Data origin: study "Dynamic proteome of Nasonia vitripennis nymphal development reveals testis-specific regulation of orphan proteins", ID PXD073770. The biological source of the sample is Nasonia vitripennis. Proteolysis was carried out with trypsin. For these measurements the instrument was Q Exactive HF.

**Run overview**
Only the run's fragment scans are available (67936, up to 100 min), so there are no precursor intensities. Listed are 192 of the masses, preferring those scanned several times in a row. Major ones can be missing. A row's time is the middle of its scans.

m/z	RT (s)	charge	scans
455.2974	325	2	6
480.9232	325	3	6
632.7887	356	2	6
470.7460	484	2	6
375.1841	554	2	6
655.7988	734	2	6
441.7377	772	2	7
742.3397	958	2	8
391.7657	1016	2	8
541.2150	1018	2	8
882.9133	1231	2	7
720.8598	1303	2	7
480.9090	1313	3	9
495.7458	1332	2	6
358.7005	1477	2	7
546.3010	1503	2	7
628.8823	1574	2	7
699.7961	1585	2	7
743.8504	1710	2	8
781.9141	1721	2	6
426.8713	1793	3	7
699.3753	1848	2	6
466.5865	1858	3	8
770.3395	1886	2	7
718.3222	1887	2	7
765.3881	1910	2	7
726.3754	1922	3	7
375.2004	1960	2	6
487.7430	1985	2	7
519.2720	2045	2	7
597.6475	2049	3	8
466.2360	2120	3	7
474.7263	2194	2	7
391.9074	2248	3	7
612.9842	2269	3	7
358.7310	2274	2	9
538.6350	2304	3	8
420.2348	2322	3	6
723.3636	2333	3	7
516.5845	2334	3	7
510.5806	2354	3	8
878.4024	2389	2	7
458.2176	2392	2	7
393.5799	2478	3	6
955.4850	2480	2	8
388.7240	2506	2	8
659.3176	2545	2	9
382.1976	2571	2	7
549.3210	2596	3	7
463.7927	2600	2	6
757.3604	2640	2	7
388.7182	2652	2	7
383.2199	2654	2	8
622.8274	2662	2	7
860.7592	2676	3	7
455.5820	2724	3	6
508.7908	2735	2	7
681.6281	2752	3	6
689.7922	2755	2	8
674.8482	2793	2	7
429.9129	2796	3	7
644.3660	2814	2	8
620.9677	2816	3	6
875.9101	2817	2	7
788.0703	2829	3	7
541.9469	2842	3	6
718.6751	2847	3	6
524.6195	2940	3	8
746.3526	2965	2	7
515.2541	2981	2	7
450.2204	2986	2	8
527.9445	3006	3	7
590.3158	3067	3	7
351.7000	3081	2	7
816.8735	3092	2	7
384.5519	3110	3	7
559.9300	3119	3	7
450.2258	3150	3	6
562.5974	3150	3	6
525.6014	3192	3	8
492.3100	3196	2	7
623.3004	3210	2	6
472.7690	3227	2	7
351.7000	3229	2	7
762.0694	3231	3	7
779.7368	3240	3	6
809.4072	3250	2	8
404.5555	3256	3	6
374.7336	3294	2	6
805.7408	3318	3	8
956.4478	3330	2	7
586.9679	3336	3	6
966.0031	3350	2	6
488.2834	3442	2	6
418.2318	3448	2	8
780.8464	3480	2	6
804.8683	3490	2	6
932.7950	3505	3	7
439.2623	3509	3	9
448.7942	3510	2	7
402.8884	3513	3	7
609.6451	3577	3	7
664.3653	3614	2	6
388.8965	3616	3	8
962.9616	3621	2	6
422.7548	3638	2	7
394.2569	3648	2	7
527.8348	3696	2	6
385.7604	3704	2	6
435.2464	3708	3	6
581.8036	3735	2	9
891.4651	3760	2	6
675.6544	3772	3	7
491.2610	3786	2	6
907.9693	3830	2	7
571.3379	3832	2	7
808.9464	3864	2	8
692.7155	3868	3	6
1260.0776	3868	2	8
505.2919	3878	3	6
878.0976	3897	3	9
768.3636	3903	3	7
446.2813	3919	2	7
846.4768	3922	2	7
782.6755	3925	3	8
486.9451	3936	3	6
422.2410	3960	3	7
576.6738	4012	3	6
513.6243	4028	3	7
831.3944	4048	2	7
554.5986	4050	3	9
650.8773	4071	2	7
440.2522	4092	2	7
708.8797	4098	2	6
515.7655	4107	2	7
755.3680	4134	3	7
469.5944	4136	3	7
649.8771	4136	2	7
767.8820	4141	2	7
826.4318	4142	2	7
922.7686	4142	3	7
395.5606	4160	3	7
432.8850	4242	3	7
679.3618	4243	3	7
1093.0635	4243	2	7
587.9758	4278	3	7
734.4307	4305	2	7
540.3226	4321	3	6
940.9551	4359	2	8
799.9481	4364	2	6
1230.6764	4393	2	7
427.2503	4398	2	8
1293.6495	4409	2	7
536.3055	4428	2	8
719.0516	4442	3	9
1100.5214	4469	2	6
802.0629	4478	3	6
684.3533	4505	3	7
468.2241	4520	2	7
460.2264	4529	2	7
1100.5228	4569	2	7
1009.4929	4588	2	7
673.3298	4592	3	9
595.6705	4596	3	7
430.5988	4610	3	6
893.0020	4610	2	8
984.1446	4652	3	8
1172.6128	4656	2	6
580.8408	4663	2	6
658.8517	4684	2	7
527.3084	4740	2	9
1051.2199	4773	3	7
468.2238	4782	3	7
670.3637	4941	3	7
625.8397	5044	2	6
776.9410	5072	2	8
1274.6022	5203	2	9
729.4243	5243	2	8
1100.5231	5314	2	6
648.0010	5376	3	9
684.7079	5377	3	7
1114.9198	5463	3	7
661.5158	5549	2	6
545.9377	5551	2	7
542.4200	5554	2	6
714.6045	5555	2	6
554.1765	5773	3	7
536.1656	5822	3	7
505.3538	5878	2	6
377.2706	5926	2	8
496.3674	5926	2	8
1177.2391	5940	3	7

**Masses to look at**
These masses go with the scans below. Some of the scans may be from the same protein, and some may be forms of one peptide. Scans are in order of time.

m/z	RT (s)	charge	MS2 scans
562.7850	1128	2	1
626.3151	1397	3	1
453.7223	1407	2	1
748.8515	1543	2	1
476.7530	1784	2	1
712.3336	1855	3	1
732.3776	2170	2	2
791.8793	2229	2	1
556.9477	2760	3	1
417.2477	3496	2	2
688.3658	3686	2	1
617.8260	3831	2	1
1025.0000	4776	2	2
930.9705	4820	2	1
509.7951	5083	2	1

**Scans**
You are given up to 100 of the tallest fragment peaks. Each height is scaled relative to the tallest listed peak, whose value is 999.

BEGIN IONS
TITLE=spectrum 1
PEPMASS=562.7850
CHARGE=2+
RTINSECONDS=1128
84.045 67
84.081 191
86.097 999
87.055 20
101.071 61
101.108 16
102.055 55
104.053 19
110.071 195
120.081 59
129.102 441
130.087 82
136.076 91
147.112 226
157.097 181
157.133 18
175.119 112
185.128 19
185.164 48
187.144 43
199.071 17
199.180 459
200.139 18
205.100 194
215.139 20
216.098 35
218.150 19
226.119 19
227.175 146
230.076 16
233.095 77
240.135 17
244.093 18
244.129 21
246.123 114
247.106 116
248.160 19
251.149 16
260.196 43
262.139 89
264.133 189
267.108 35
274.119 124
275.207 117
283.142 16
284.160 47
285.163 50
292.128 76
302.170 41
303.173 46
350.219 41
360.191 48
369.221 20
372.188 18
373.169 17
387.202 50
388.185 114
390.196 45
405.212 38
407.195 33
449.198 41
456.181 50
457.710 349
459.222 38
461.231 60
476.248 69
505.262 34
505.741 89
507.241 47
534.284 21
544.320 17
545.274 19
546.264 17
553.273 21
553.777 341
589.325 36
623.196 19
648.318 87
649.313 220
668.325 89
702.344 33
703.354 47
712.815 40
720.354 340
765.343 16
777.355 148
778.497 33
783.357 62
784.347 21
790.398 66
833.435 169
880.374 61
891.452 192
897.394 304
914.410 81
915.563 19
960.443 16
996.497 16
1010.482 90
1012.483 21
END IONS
Possible sequences:
1. QYIASTAQDK | 0.99
Matched peaks: 86.10 -> L/I immonium | 129.10 -> y1-H2O | 553.78 -> prec-H2O++ | 720.35 -> y7 | 147.11 -> y1 | 649.31 -> y6 | 84.08 -> K-NH3 immonium | 264.13 -> a2 | 833.44 -> y8 | 274.12 -> b2-H2O | 388.19 -> b3-NH3 | 136.08 -> Y immonium | 262.14 -> y2 | 130.09 -> y1-NH3 | 292.13 -> b2 | 476.25 -> b4 | 84.05 -> Q-NH3 immonium | 101.07 -> a1 | 461.23 -> y4 | 387.20 -> b3-H2O | 390.20 -> y3 | 459.22 -> b4-NH3 | 405.21 -> b3 | 702.34 -> y7-H2O | 244.13 -> y2-H2O | 545.27 -> b5-H2O | 372.19 -> y3-H2O | 373.17 -> y3-NH3 | 996.50 -> y9 | 101.11 -> K immonium | 960.44 -> b9-H2O
Probable second peptide in the scan: ILNDYDDKK [z=2] - 227.18 -> b2 | 275.21 -> y2 | 505.26 -> y4 | 668.33 -> y5 | 897.39 -> y7 | 1010.48 -> y8

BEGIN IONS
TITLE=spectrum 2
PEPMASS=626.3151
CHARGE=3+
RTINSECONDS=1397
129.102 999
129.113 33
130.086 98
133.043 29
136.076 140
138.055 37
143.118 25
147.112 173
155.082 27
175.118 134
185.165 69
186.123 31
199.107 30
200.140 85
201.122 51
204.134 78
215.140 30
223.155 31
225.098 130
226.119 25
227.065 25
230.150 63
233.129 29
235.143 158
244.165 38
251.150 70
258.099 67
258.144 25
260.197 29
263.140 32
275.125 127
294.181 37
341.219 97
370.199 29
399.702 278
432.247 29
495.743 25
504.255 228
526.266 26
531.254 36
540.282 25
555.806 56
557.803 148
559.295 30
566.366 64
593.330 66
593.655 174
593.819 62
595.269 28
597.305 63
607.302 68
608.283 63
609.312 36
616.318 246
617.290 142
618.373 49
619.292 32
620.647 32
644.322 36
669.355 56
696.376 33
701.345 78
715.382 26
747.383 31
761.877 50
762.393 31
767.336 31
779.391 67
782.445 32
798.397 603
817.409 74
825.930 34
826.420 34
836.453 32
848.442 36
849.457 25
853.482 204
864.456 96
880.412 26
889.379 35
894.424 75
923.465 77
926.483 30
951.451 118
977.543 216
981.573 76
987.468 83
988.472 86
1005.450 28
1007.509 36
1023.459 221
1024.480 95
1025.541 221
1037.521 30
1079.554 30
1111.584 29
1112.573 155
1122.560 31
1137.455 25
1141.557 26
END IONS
Possible sequences:
1. KKES[+79.9663]VDIAKPGPDEVGK | 0.90
Matched peaks: 129.10 -> b2++ | 798.40 -> y8 | 399.70 -> y8++ | 853.48 -> b8-H3PO4 | 593.66 -> prec-H3PO4+++ | 147.11 -> y1 | 951.45 -> b8 | 130.09 -> y1-NH3 | 701.35 -> y7 | 204.13 -> y2 | 981.57 -> b9-H3PO4 | 669.36 -> b6-H3PO4 | 555.81 -> y11++ | 761.88 -> y15-H3PO4++ | 644.32 -> y6 | 825.93 -> y16-H3PO4++ | 620.65 -> prec-NH3+++ | 782.45 -> b7-H3PO4 | 767.34 -> b6 | 186.12 -> y2-H2O | 1079.55 -> b9 | 926.48 -> y9 | 432.25 -> y4 | 595.27 -> PGPDEV internal | 880.41 -> b7 | 540.28 -> b9++

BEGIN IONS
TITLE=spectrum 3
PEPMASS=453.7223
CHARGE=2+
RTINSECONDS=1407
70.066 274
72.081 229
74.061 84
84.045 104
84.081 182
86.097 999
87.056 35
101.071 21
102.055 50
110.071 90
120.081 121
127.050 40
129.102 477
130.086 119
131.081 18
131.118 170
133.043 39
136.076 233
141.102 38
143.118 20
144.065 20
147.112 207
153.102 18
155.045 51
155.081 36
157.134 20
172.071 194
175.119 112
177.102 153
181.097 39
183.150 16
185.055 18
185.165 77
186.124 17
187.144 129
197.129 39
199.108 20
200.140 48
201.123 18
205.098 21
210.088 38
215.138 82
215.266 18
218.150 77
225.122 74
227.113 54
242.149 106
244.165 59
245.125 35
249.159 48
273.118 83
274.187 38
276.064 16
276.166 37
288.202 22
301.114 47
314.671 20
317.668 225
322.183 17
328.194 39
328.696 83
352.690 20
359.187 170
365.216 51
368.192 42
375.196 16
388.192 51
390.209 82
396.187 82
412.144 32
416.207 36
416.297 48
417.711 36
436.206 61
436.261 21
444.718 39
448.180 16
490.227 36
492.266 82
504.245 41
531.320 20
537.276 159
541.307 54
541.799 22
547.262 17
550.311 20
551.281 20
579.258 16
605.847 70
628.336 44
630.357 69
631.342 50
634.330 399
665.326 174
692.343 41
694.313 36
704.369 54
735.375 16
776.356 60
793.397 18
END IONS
Possible sequences:
1. GNTPFNTR | 0.90
Matched peaks: 634.33 -> y5 | 70.07 -> P immonium | 317.67 -> y5++ | 172.07 -> b2 | 359.19 -> y6-H2O++ | 537.28 -> y4 | 120.08 -> F immonium | 175.12 -> y1 | 74.06 -> T immonium | 273.12 -> b3 | 390.21 -> y3 | 155.05 -> b2-NH3 | 368.19 -> y6++ | 444.72 -> prec-H2O++ | 276.17 -> y2 | 416.21 -> y7-H2O++ | 87.06 -> N immonium | 245.13 -> a3 | 735.38 -> y6

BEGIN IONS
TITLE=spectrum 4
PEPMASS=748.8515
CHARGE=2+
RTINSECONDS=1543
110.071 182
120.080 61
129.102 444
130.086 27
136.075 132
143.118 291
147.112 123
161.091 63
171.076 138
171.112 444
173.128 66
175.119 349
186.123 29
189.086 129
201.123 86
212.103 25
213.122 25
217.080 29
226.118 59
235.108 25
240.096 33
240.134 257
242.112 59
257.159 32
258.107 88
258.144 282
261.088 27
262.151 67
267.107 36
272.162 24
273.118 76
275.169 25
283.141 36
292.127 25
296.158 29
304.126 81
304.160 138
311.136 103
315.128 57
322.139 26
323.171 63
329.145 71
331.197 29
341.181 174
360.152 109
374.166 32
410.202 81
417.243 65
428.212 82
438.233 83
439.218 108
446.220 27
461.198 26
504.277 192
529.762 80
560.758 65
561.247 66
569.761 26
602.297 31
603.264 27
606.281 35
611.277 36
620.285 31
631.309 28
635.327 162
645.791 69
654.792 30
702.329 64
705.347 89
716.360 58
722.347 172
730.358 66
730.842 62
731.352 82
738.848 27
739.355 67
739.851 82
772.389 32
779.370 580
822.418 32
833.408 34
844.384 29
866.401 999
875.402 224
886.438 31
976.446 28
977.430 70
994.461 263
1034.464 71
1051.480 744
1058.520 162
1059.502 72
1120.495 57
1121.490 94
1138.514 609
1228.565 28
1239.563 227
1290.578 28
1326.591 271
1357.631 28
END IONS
Possible sequences:
1. VASTSGQSGSMSIER | 0.99
Matched peaks: 866.40 -> y8 | 1051.48 -> y10 | 1138.51 -> y11 | 779.37 -> y7 | 171.11 -> b2 | 175.12 -> y1 | 143.12 -> a2 | 258.14 -> b3 | 1326.59 -> y13 | 994.46 -> y9 | 240.13 -> b3-H2O | 1239.56 -> y12 | 504.28 -> y4 | 341.18 -> b4-H2O | 722.35 -> y6 | 171.08 -> ST-H2O internal | 304.16 -> y2 | 189.09 -> ST internal | 360.15 -> SGQS internal | 1121.49 -> y11-NH3 | 201.12 -> SI internal | 428.21 -> b5-H2O | 739.85 -> prec-H2O++ | 273.12 -> SGQ internal | 1034.46 -> y10-NH3 | 977.43 -> y9-NH3 | 173.13 -> SI-CO internal | 561.25 -> y11-NH3++ | 417.24 -> y3 | 560.76 -> y11-H2O++ | 161.09 -> ST-CO internal | 1120.50 -> y11-H2O | 611.28 -> y12-H2O++ | 374.17 -> TSGQ internal | 620.29 -> y12++ | 654.79 -> y13-H2O++ | 844.38 -> b10-H2O | 976.45 -> y9-H2O | 631.31 -> b7 | 446.22 -> b5 | 569.76 -> y11++

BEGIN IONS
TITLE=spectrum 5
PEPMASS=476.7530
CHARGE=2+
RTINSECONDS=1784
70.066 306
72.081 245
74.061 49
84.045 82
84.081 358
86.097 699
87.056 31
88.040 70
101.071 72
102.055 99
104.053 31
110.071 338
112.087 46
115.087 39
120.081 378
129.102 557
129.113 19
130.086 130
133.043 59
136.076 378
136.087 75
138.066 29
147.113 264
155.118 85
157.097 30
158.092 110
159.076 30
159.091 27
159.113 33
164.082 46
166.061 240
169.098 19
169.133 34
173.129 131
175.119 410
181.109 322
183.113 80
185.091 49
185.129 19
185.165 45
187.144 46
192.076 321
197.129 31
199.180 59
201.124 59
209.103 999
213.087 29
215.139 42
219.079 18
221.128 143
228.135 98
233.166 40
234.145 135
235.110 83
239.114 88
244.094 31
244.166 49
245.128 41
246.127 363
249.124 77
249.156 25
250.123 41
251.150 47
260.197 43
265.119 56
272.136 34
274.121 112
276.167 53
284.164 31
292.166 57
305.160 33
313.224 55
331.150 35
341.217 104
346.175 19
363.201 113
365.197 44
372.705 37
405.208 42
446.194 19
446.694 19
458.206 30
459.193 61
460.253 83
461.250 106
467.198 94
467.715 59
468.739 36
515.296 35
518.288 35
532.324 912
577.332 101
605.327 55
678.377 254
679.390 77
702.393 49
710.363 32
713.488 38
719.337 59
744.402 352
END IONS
Possible sequences:
1. AHPDPFLR | 0.65
Matched peaks: 209.10 -> b2 | 532.32 -> y4 | 86.10 -> L/I immonium | 175.12 -> y1 | 120.08 -> F immonium | 744.40 -> y6 | 110.07 -> H immonium | 181.11 -> a2 | 70.07 -> P immonium | 158.09 -> y1-NH3 | 88.04 -> D immonium | 112.09 -> R-NH3 immonium | 372.71 -> y6++ | 515.30 -> y4-NH3 | 129.11 -> R immonium

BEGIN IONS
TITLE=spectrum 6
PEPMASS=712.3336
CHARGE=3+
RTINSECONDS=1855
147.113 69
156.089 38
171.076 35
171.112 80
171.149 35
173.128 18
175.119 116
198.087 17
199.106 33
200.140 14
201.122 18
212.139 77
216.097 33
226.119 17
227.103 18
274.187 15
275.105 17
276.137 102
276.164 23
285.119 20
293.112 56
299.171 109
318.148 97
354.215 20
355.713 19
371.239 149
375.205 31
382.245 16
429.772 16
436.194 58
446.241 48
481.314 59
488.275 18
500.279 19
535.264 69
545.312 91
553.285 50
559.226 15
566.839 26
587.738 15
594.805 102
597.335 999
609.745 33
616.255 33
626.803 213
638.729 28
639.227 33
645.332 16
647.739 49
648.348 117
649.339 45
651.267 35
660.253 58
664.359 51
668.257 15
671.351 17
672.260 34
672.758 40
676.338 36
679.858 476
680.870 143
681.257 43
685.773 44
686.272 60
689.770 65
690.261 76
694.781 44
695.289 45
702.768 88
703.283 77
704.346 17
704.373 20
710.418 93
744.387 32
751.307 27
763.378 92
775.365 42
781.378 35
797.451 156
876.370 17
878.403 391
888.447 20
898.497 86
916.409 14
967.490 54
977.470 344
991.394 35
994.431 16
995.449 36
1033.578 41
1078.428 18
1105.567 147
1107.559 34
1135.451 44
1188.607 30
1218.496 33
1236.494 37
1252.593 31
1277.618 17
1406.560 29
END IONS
Possible sequences:
1. GASSGEDKGSDSGTTSLPEPVR as its M+1 isotope | 0.99
Matched peaks: 597.34 -> y5 | 797.45 -> y7 | 371.24 -> y3 | 175.12 -> y1 | 299.17 -> y5++ | 710.42 -> y6 | 898.50 -> y8 | 1135.45 -> b13 | 1236.49 -> b14 | 991.39 -> b11 | 609.75 -> b14-H2O++ | 216.10 -> b3 | 1406.56 -> b16-H2O | 285.12 -> b4-H2O | 354.22 -> y3-NH3 | 355.71 -> y6++ | 500.28 -> y4 | 1078.43 -> b12 | 876.37 -> b10 | 198.09 -> b3-H2O | 274.19 -> y2 | 559.23 -> b13-H2O++

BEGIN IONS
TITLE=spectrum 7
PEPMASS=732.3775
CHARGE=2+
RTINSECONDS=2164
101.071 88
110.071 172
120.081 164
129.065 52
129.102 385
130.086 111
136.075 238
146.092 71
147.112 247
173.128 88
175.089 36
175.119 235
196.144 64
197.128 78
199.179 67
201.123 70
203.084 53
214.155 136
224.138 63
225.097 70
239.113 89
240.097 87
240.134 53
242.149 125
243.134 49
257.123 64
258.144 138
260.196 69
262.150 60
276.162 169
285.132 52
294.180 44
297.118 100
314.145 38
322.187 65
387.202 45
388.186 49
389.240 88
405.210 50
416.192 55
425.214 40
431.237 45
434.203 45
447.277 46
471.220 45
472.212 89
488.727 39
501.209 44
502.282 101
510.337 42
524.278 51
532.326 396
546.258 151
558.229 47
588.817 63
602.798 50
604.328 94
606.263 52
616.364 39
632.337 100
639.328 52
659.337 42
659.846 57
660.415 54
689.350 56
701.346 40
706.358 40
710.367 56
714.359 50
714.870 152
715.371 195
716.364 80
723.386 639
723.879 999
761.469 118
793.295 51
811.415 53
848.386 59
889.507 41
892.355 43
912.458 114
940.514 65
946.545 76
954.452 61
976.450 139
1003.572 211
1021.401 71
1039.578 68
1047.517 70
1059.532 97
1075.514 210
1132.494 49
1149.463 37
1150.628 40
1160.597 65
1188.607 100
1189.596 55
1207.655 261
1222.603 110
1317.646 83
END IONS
Possible sequences:
1. QLYFTTAHAHFK | 0.99
Matched peaks: 129.10 -> y1-H2O | 147.11 -> y1 | 136.08 -> Y immonium | 110.07 -> H immonium | 120.08 -> F immonium | 214.16 -> a2 | 242.15 -> b2 | 912.46 -> y8 | 130.09 -> y1-NH3 | 1222.60 -> y10 | 502.28 -> y4 | 1059.53 -> y9 | 101.07 -> a1 | 1317.65 -> b11 | 224.14 -> b2-H2O | 710.37 -> y6 | 811.42 -> y7 | 639.33 -> y5 | 602.80 -> y10-H2O++ | 405.21 -> b3 | 388.19 -> b3-NH3 | 387.20 -> b3-H2O | 431.24 -> y3 | 294.18 -> y2 | 659.34 -> y11-H2O++
Probable second peptide in the scan: QQGFGGQTKPIFR [z=2] - 175.12 -> y1 | 257.12 -> b2 | 314.15 -> b3 | 322.19 -> y2 | 532.33 -> y4 | 660.42 -> y5 | 946.55 -> y8 | 1150.63 -> y10 | 1207.66 -> y11

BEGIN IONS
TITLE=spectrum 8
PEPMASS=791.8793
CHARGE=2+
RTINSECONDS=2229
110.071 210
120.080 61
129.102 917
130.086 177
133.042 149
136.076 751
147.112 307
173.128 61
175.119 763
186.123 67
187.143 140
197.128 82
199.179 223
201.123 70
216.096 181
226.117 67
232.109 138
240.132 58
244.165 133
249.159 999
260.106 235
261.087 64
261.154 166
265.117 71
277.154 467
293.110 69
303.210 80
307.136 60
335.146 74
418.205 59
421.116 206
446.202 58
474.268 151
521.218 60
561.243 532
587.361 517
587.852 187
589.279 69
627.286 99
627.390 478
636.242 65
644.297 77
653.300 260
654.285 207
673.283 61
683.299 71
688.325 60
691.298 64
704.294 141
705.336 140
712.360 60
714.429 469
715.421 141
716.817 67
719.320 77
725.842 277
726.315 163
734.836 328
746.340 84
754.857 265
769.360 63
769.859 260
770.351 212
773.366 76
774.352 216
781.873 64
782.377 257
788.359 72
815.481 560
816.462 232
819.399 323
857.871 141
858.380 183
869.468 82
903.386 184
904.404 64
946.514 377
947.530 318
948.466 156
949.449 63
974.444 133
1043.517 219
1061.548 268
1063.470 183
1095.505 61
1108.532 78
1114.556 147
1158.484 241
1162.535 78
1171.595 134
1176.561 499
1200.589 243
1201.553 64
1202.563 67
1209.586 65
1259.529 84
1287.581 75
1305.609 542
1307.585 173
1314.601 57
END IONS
Possible sequences:
1. LYEDDMTSPNLKR as its M+1 isotope | 0.99
Matched peaks: 249.16 -> a2 | 175.12 -> y1 | 136.08 -> Y immonium | 815.48 -> y7 | 1305.61 -> y11 | 1176.56 -> y10 | 627.39 -> y5 | 714.43 -> y6 | 277.15 -> b2 | 946.51 -> y8 | 734.84 -> y12++ | 725.84 -> y12-H2O++ | 1061.55 -> y9 | 653.30 -> y11++ | 782.38 -> prec-H2O++ | 1043.52 -> y9-H2O | 726.32 -> y12-NH3++ | 303.21 -> y2 | 644.30 -> y11-H2O++ | 1287.58 -> y11-H2O | 265.12 -> YE-CO internal | 293.11 -> YE internal | 636.24 -> b5 | 521.22 -> b4

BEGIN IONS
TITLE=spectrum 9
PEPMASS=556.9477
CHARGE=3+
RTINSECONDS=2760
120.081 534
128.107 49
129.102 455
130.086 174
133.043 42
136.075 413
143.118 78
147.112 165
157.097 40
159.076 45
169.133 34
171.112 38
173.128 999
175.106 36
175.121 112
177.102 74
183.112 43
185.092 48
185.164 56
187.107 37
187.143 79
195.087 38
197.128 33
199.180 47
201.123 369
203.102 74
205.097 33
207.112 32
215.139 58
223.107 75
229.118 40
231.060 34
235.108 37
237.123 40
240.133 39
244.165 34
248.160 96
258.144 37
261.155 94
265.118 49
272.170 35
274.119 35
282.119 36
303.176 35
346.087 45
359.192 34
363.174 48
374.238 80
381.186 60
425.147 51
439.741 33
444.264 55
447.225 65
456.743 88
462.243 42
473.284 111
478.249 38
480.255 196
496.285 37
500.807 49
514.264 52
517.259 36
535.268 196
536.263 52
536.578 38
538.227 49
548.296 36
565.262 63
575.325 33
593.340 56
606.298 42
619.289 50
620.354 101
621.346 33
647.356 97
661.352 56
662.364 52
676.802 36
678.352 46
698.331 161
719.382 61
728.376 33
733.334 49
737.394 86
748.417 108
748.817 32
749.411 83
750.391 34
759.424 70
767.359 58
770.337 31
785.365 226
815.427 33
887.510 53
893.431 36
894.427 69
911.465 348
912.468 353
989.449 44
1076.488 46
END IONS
Possible sequences:
1. GHSVVISGFSYGTETK | 0.99
Matched peaks: 120.08 -> F immonium | 129.10 -> y1-H2O | 136.08 -> Y immonium | 785.37 -> y7 | 480.26 -> b5 | 535.27 -> y5 | 130.09 -> y1-NH3 | 147.11 -> y1 | 698.33 -> y6 | 248.16 -> y2 | 737.39 -> b8 | 719.38 -> b8-H2O | 381.19 -> b4 | 767.36 -> y7-H2O | 593.34 -> b6 | 662.36 -> b7-H2O | 363.17 -> b4-H2O | 1076.49 -> y10 | 989.45 -> y9 | 462.24 -> b5-H2O | 240.13 -> ISG-H2O internal | 478.25 -> y4 | 195.09 -> b2 | 258.14 -> ISG internal | 517.26 -> y5-H2O | 282.12 -> b3 | 359.19 -> y3-H2O | 575.33 -> b6-H2O

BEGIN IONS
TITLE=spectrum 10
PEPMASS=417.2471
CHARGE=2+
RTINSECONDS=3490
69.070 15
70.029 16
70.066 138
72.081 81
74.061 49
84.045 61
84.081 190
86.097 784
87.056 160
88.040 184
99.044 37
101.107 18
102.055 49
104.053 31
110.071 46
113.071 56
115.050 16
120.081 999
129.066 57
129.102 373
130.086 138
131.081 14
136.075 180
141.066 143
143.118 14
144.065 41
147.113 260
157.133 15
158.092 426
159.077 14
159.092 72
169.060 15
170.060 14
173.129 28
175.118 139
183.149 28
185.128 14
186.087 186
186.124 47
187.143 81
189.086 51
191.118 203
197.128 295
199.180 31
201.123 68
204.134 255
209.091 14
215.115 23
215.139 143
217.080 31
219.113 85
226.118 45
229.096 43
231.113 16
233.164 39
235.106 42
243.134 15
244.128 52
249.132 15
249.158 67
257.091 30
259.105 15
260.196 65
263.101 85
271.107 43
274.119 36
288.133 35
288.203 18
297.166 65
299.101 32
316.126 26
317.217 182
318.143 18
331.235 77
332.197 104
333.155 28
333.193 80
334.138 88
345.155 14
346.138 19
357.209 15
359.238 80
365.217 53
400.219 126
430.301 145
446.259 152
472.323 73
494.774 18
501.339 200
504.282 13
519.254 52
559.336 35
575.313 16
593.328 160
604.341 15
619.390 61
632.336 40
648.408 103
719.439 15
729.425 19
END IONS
Possible sequences:
1. NAFALLGK | 0.99
Matched peaks: 120.08 -> F immonium | 86.10 -> L/I immonium | 158.09 -> a2 | 129.10 -> y1-H2O | 147.11 -> y1 | 204.13 -> y2 | 191.12 -> AF-CO internal | 501.34 -> y5 | 84.08 -> K-NH3 immonium | 186.09 -> b2 | 317.22 -> y3 | 87.06 -> a1 | 430.30 -> y4 | 130.09 -> y1-NH3 | 332.20 -> FAL internal | 648.41 -> y6 | 219.11 -> AF internal | 186.12 -> y2-H2O | 333.16 -> b3 | 316.13 -> b3-NH3 | 101.11 -> K immonium | 157.13 -> AL-CO internal | 169.06 -> b2-NH3 | 719.44 -> y7 | 185.13 -> AL internal

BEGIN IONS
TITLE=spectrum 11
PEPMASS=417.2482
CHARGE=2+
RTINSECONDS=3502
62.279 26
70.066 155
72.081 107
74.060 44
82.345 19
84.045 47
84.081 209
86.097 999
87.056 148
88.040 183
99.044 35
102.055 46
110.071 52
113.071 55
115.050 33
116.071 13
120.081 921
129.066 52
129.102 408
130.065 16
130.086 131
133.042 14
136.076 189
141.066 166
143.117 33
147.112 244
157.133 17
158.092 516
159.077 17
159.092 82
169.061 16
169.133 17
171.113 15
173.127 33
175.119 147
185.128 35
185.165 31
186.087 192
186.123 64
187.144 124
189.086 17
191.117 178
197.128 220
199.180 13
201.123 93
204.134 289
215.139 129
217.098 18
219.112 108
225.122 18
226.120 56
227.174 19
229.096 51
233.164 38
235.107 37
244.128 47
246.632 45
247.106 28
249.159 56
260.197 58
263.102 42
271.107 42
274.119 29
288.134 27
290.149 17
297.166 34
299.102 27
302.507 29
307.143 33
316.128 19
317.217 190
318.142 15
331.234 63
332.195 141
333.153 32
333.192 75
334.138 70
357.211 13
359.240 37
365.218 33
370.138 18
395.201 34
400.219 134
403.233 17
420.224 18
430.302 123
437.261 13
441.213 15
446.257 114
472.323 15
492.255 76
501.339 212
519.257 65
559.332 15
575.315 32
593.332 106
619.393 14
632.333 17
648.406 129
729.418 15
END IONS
Same precursor as scan 10 and at about the same time. The peaks in common include that scan's b2, b3, y1, y2, y3, y4, y5 and y6.
Possible sequences:
1. NAFALLGK | 0.99
Matched peaks: 86.10 -> L/I immonium | 120.08 -> F immonium | 158.09 -> a2 | 129.10 -> y1-H2O | 204.13 -> y2 | 147.11 -> y1 | 501.34 -> y5 | 84.08 -> K-NH3 immonium | 186.09 -> b2 | 317.22 -> y3 | 191.12 -> AF-CO internal | 87.06 -> a1 | 332.20 -> FAL internal | 130.09 -> y1-NH3 | 648.41 -> y6 | 430.30 -> y4 | 219.11 -> AF internal | 186.12 -> y2-H2O | 185.13 -> AL internal | 143.12 -> LG-CO internal | 333.15 -> b3 | 316.13 -> b3-NH3 | 227.17 -> LL internal | 157.13 -> AL-CO internal | 290.15 -> AFA internal | 403.23 -> AFAL internal | 169.06 -> b2-NH3 | 171.11 -> LG internal | 199.18 -> LL-CO internal

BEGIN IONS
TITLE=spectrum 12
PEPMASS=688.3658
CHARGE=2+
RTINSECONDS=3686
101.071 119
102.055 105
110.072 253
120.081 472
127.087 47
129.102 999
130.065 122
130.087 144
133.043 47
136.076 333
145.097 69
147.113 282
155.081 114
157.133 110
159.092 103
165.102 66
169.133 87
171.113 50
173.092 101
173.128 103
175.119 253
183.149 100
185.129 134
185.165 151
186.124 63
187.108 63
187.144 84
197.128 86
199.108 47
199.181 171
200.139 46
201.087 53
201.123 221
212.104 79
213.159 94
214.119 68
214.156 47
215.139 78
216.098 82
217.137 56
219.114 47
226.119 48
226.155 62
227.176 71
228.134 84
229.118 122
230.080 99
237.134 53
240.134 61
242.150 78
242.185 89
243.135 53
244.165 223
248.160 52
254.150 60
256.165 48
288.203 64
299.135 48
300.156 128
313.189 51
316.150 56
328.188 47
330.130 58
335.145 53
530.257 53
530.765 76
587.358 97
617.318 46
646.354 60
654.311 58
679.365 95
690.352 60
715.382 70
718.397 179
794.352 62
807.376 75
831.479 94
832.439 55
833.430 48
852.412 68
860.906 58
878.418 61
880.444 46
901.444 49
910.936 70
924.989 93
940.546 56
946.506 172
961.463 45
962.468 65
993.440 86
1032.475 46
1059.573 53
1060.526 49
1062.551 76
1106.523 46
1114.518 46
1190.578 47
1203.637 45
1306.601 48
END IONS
Possible sequences:
1. ATGSLDIMAQQLK | 0.99
Matched peaks: 129.10 -> y1-H2O | 147.11 -> y1 | 718.40 -> y6 | 946.51 -> y8 | 130.09 -> y1-NH3 | 101.07 -> Q immonium | 155.08 -> b2-H2O | 173.09 -> b2 | 587.36 -> y5 | 679.37 -> prec-H2O++ | 831.48 -> y7 | 242.19 -> y2-H2O | 212.10 -> b3-H2O | 145.10 -> a2 | 1059.57 -> y9 | 299.14 -> b4-H2O | 1203.64 -> y11

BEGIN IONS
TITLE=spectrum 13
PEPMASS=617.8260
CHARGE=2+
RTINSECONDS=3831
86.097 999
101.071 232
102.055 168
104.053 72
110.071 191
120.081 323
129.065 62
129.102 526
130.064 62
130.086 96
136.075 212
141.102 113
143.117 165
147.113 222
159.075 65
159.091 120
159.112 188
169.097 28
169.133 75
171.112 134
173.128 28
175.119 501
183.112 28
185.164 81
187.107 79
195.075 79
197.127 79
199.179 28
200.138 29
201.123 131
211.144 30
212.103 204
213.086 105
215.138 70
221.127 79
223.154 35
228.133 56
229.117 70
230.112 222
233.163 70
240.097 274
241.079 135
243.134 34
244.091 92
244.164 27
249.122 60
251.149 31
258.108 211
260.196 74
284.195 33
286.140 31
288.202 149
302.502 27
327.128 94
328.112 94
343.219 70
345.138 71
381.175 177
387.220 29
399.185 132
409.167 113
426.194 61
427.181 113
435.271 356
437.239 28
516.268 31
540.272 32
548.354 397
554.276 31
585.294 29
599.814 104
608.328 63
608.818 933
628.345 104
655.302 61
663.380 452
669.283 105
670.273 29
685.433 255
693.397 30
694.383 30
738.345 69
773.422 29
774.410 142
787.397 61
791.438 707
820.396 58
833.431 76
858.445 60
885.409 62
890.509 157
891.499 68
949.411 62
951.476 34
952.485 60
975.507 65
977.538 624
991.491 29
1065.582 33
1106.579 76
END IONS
Possible sequences:
1. QESVQDIFIR | 0.99
Matched peaks: 86.10 -> L/I immonium | 608.82 -> prec-H2O++ | 791.44 -> y6 | 977.54 -> y8 | 175.12 -> y1 | 663.38 -> y5 | 548.35 -> y4 | 435.27 -> y3 | 120.08 -> F immonium | 240.10 -> b2-H2O | 101.07 -> a1 | 230.11 -> a2 | 258.11 -> b2 | 159.11 -> SV-CO internal | 102.06 -> E immonium | 890.51 -> y7 | 288.20 -> y2 | 774.41 -> y6-NH3 | 241.08 -> b2-NH3 | 201.12 -> DI-CO internal | 427.18 -> b4-NH3 | 669.28 -> b6-H2O | 328.11 -> b3-NH3 | 327.13 -> b3-H2O | 244.09 -> QD internal | 187.11 -> SV internal | 1106.58 -> y9 | 345.14 -> b3 | 229.12 -> DI internal | 426.19 -> b4-H2O | 228.13 -> VQ internal | 200.14 -> VQ-CO internal | 387.22 -> y6-H2O++ | 773.42 -> y6-H2O | 169.10 -> SV-H2O internal | 437.24 -> y7-NH3++

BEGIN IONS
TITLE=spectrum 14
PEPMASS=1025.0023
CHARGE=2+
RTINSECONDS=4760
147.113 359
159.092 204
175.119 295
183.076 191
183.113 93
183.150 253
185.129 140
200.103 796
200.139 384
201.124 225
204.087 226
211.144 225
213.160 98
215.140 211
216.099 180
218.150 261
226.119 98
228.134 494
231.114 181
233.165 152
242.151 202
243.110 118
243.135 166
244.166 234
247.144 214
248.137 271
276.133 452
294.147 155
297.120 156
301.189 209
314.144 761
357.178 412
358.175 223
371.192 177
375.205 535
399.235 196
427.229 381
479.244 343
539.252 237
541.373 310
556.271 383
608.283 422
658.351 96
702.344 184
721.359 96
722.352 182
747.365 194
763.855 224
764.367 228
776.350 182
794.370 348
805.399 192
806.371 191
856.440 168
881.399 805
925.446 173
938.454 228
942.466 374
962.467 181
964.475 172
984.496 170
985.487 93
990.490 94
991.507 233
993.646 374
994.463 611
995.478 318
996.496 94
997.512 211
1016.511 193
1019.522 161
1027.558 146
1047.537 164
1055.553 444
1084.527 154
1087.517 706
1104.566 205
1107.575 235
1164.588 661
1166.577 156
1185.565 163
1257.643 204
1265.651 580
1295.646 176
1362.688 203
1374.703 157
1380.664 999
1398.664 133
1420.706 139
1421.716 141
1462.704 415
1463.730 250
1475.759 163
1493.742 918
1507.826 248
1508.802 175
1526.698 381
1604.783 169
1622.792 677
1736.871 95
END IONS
Possible sequences:
1. AQNLEIDTGIISWESSSAK | 0.90
Matched peaks: 1380.66 -> y13 | 1493.74 -> y14 | 881.40 -> y8 | 200.10 -> b2 | 314.14 -> b3 | 1622.79 -> y15 | 1164.59 -> y11 | 1265.65 -> y12 | 228.13 -> NL internal | 1055.55 -> b10 | 608.28 -> y6 | 357.18 -> NLE internal | 200.14 -> y2-H2O | 556.27 -> b5 | 427.23 -> b4 | 942.47 -> b9 | 147.11 -> y1 | 794.37 -> y7 | 479.24 -> y5 | 218.15 -> y2 | 539.25 -> b5-NH3 | 1107.58 -> y10 | 201.12 -> y2-NH3 | 215.14 -> LE-CO internal | 159.09 -> W immonium | 399.24 -> a4 | 747.37 -> y14++ | 1016.51 -> prec-NH3++ | 183.08 -> b2-NH3 | 776.35 -> y7-H2O | 925.45 -> y17++ | 1604.78 -> y15-H2O | 243.14 -> LE internal | 1475.76 -> y14-H2O | 297.12 -> b3-NH3 | 243.11 -> QN internal

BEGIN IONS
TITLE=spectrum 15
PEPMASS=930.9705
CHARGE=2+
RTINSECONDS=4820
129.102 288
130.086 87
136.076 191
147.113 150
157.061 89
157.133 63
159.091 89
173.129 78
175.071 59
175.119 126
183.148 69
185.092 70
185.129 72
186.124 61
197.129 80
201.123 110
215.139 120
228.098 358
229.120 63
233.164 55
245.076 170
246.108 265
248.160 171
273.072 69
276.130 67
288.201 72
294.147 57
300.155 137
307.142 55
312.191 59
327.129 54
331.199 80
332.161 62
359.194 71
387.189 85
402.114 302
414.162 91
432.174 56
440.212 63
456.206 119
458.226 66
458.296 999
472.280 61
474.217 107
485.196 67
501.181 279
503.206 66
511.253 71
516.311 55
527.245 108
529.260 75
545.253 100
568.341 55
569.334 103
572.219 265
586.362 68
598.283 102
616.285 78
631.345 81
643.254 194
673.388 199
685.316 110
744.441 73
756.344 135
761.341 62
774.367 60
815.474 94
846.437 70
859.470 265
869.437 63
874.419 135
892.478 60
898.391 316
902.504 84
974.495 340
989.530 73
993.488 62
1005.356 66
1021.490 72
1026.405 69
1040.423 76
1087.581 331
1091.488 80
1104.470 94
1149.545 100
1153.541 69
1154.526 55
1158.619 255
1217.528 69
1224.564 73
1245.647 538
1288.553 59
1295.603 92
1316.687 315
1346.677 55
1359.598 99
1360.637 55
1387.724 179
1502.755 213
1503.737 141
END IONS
Possible sequences:
1. SSALDAASALDWSQPLTK | 0.99
Matched peaks: 458.30 -> y4 | 1245.65 -> y11 | 228.10 -> b3-H2O | 974.50 -> y8 | 1087.58 -> y9 | 1316.69 -> y12 | 129.10 -> y1-H2O | 246.11 -> b3 | 859.47 -> y7 | 1158.62 -> y10 | 1502.76 -> y14 | 673.39 -> y6 | 1387.72 -> y13 | 248.16 -> y2 | 147.11 -> y1 | 300.16 -> ALD internal | 756.34 -> b9-H2O | 215.14 -> LT internal | 456.21 -> b5-H2O | 685.32 -> b8-H2O | 201.12 -> LD-CO internal | 527.25 -> b6-H2O | 474.22 -> b5 | 569.33 -> y5-NH3 | 598.28 -> b7-H2O | 545.25 -> b6 | 159.09 -> W immonium | 157.06 -> b2-H2O | 130.09 -> y1-NH3 | 387.19 -> SALD internal | 197.13 -> LT-H2O internal | 331.20 -> a4 | 616.29 -> b7 | 185.13 -> AL internal | 359.19 -> b4 | 586.36 -> y5 | 157.13 -> AL-CO internal | 869.44 -> b10-H2O | 229.12 -> LD internal | 774.37 -> b9 | 175.07 -> b2 | 312.19 -> PLT internal | 568.34 -> y5-H2O

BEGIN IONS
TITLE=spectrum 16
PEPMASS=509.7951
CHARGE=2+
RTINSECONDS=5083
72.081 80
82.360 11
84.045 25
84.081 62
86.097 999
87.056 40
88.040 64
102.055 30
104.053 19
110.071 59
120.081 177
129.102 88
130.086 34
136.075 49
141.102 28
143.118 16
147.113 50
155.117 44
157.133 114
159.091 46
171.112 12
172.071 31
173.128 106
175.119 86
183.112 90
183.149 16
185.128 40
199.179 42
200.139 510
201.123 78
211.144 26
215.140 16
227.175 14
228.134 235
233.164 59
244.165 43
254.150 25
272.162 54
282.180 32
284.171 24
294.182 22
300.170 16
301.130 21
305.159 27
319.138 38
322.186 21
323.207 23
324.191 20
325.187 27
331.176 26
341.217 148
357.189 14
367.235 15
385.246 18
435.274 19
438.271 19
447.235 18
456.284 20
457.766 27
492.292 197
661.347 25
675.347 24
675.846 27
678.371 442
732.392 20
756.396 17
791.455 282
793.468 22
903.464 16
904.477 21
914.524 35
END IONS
Possible sequences:
1. NLLWGLFR | 0.99
Matched peaks: 86.10 -> L/I immonium | 200.14 -> a2 | 678.37 -> y5 | 791.46 -> y6 | 228.13 -> b2 | 492.29 -> y4 | 120.08 -> F immonium | 341.22 -> b3 | 175.12 -> y1 | 159.09 -> W immonium | 199.18 -> LL-CO internal | 87.06 -> a1 | 305.16 -> y2-NH3 | 331.18 -> y5-NH3++ | 661.35 -> y5-NH3 | 323.21 -> b3-H2O | 322.19 -> y2 | 324.19 -> b3-NH3 | 435.27 -> y3 | 300.17 -> LW internal | 143.12 -> GL-CO internal | 227.18 -> LL internal | 357.19 -> LWG internal | 171.11 -> GL internal

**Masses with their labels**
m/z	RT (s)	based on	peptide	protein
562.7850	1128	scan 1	QYIASTAQDK	RAVE complex protein Rav1 C-terminal domain-containing protein (A0A7M7Q6Y1)
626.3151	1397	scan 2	KKES[+79.9663]VDIAKPGPDEVGK	RAVE complex protein Rav1 C-terminal domain-containing protein (A0A7M7Q6Y1)
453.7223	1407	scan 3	GNTPFNTR	RAVE complex protein Rav1 C-terminal domain-containing protein (A0A7M7Q6Y1)
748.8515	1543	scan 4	VASTSGQSGSMSIER	RAVE complex protein Rav1 C-terminal domain-containing protein (A0A7M7Q6Y1)
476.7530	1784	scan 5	AHPDPFLR (uncertain)	RAVE complex protein Rav1 C-terminal domain-containing protein (A0A7M7Q6Y1), if the peptide is right
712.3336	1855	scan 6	GASSGEDKGSDSGTTSLPEPVR as its M+1 isotope	RAVE complex protein Rav1 C-terminal domain-containing protein (A0A7M7Q6Y1)
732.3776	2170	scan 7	QLYFTTAHAHFK	RAVE complex protein Rav1 C-terminal domain-containing protein (A0A7M7Q6Y1)
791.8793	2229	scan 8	LYEDDMTSPNLKR as its M+1 isotope	RAVE complex protein Rav1 C-terminal domain-containing protein (A0A7M7Q6Y1)
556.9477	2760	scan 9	GHSVVISGFSYGTETK	RAVE complex protein Rav1 C-terminal domain-containing protein (A0A7M7Q6Y1)
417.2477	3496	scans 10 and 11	NAFALLGK	RAVE complex protein Rav1 C-terminal domain-containing protein (A0A7M7Q6Y1)
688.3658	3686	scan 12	ATGSLDIMAQQLK	RAVE complex protein Rav1 C-terminal domain-containing protein (A0A7M7Q6Y1)
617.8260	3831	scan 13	QESVQDIFIR	RAVE complex protein Rav1 C-terminal domain-containing protein (A0A7M7Q6Y1)
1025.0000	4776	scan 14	AQNLEIDTGIISWESSSAK	RAVE complex protein Rav1 C-terminal domain-containing protein (A0A7M7Q6Y1)
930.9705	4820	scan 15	SSALDAASALDWSQPLTK	RAVE complex protein Rav1 C-terminal domain-containing protein (A0A7M7Q6Y1)
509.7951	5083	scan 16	NLLWGLFR	RAVE complex protein Rav1 C-terminal domain-containing protein (A0A7M7Q6Y1)

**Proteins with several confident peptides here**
- Scans 1, 2, 3, 4, 6, 7, 8, 9, 10, 11, 12, 13, 14, 15 and 16: 14 peptides of RAVE complex protein Rav1 C-terminal domain-containing protein (A0A7M7Q6Y1). These scans cover residues 1971-1978, 2005-2012, 2051-2063, 2152-2161, 2164-2179, 2198-2209, 2247-2283, 2315-2344, 2706-2720, 2938-2945, 2962-2971 and 2997-3018 of its 3431 residues. Scan 5 may belong here too.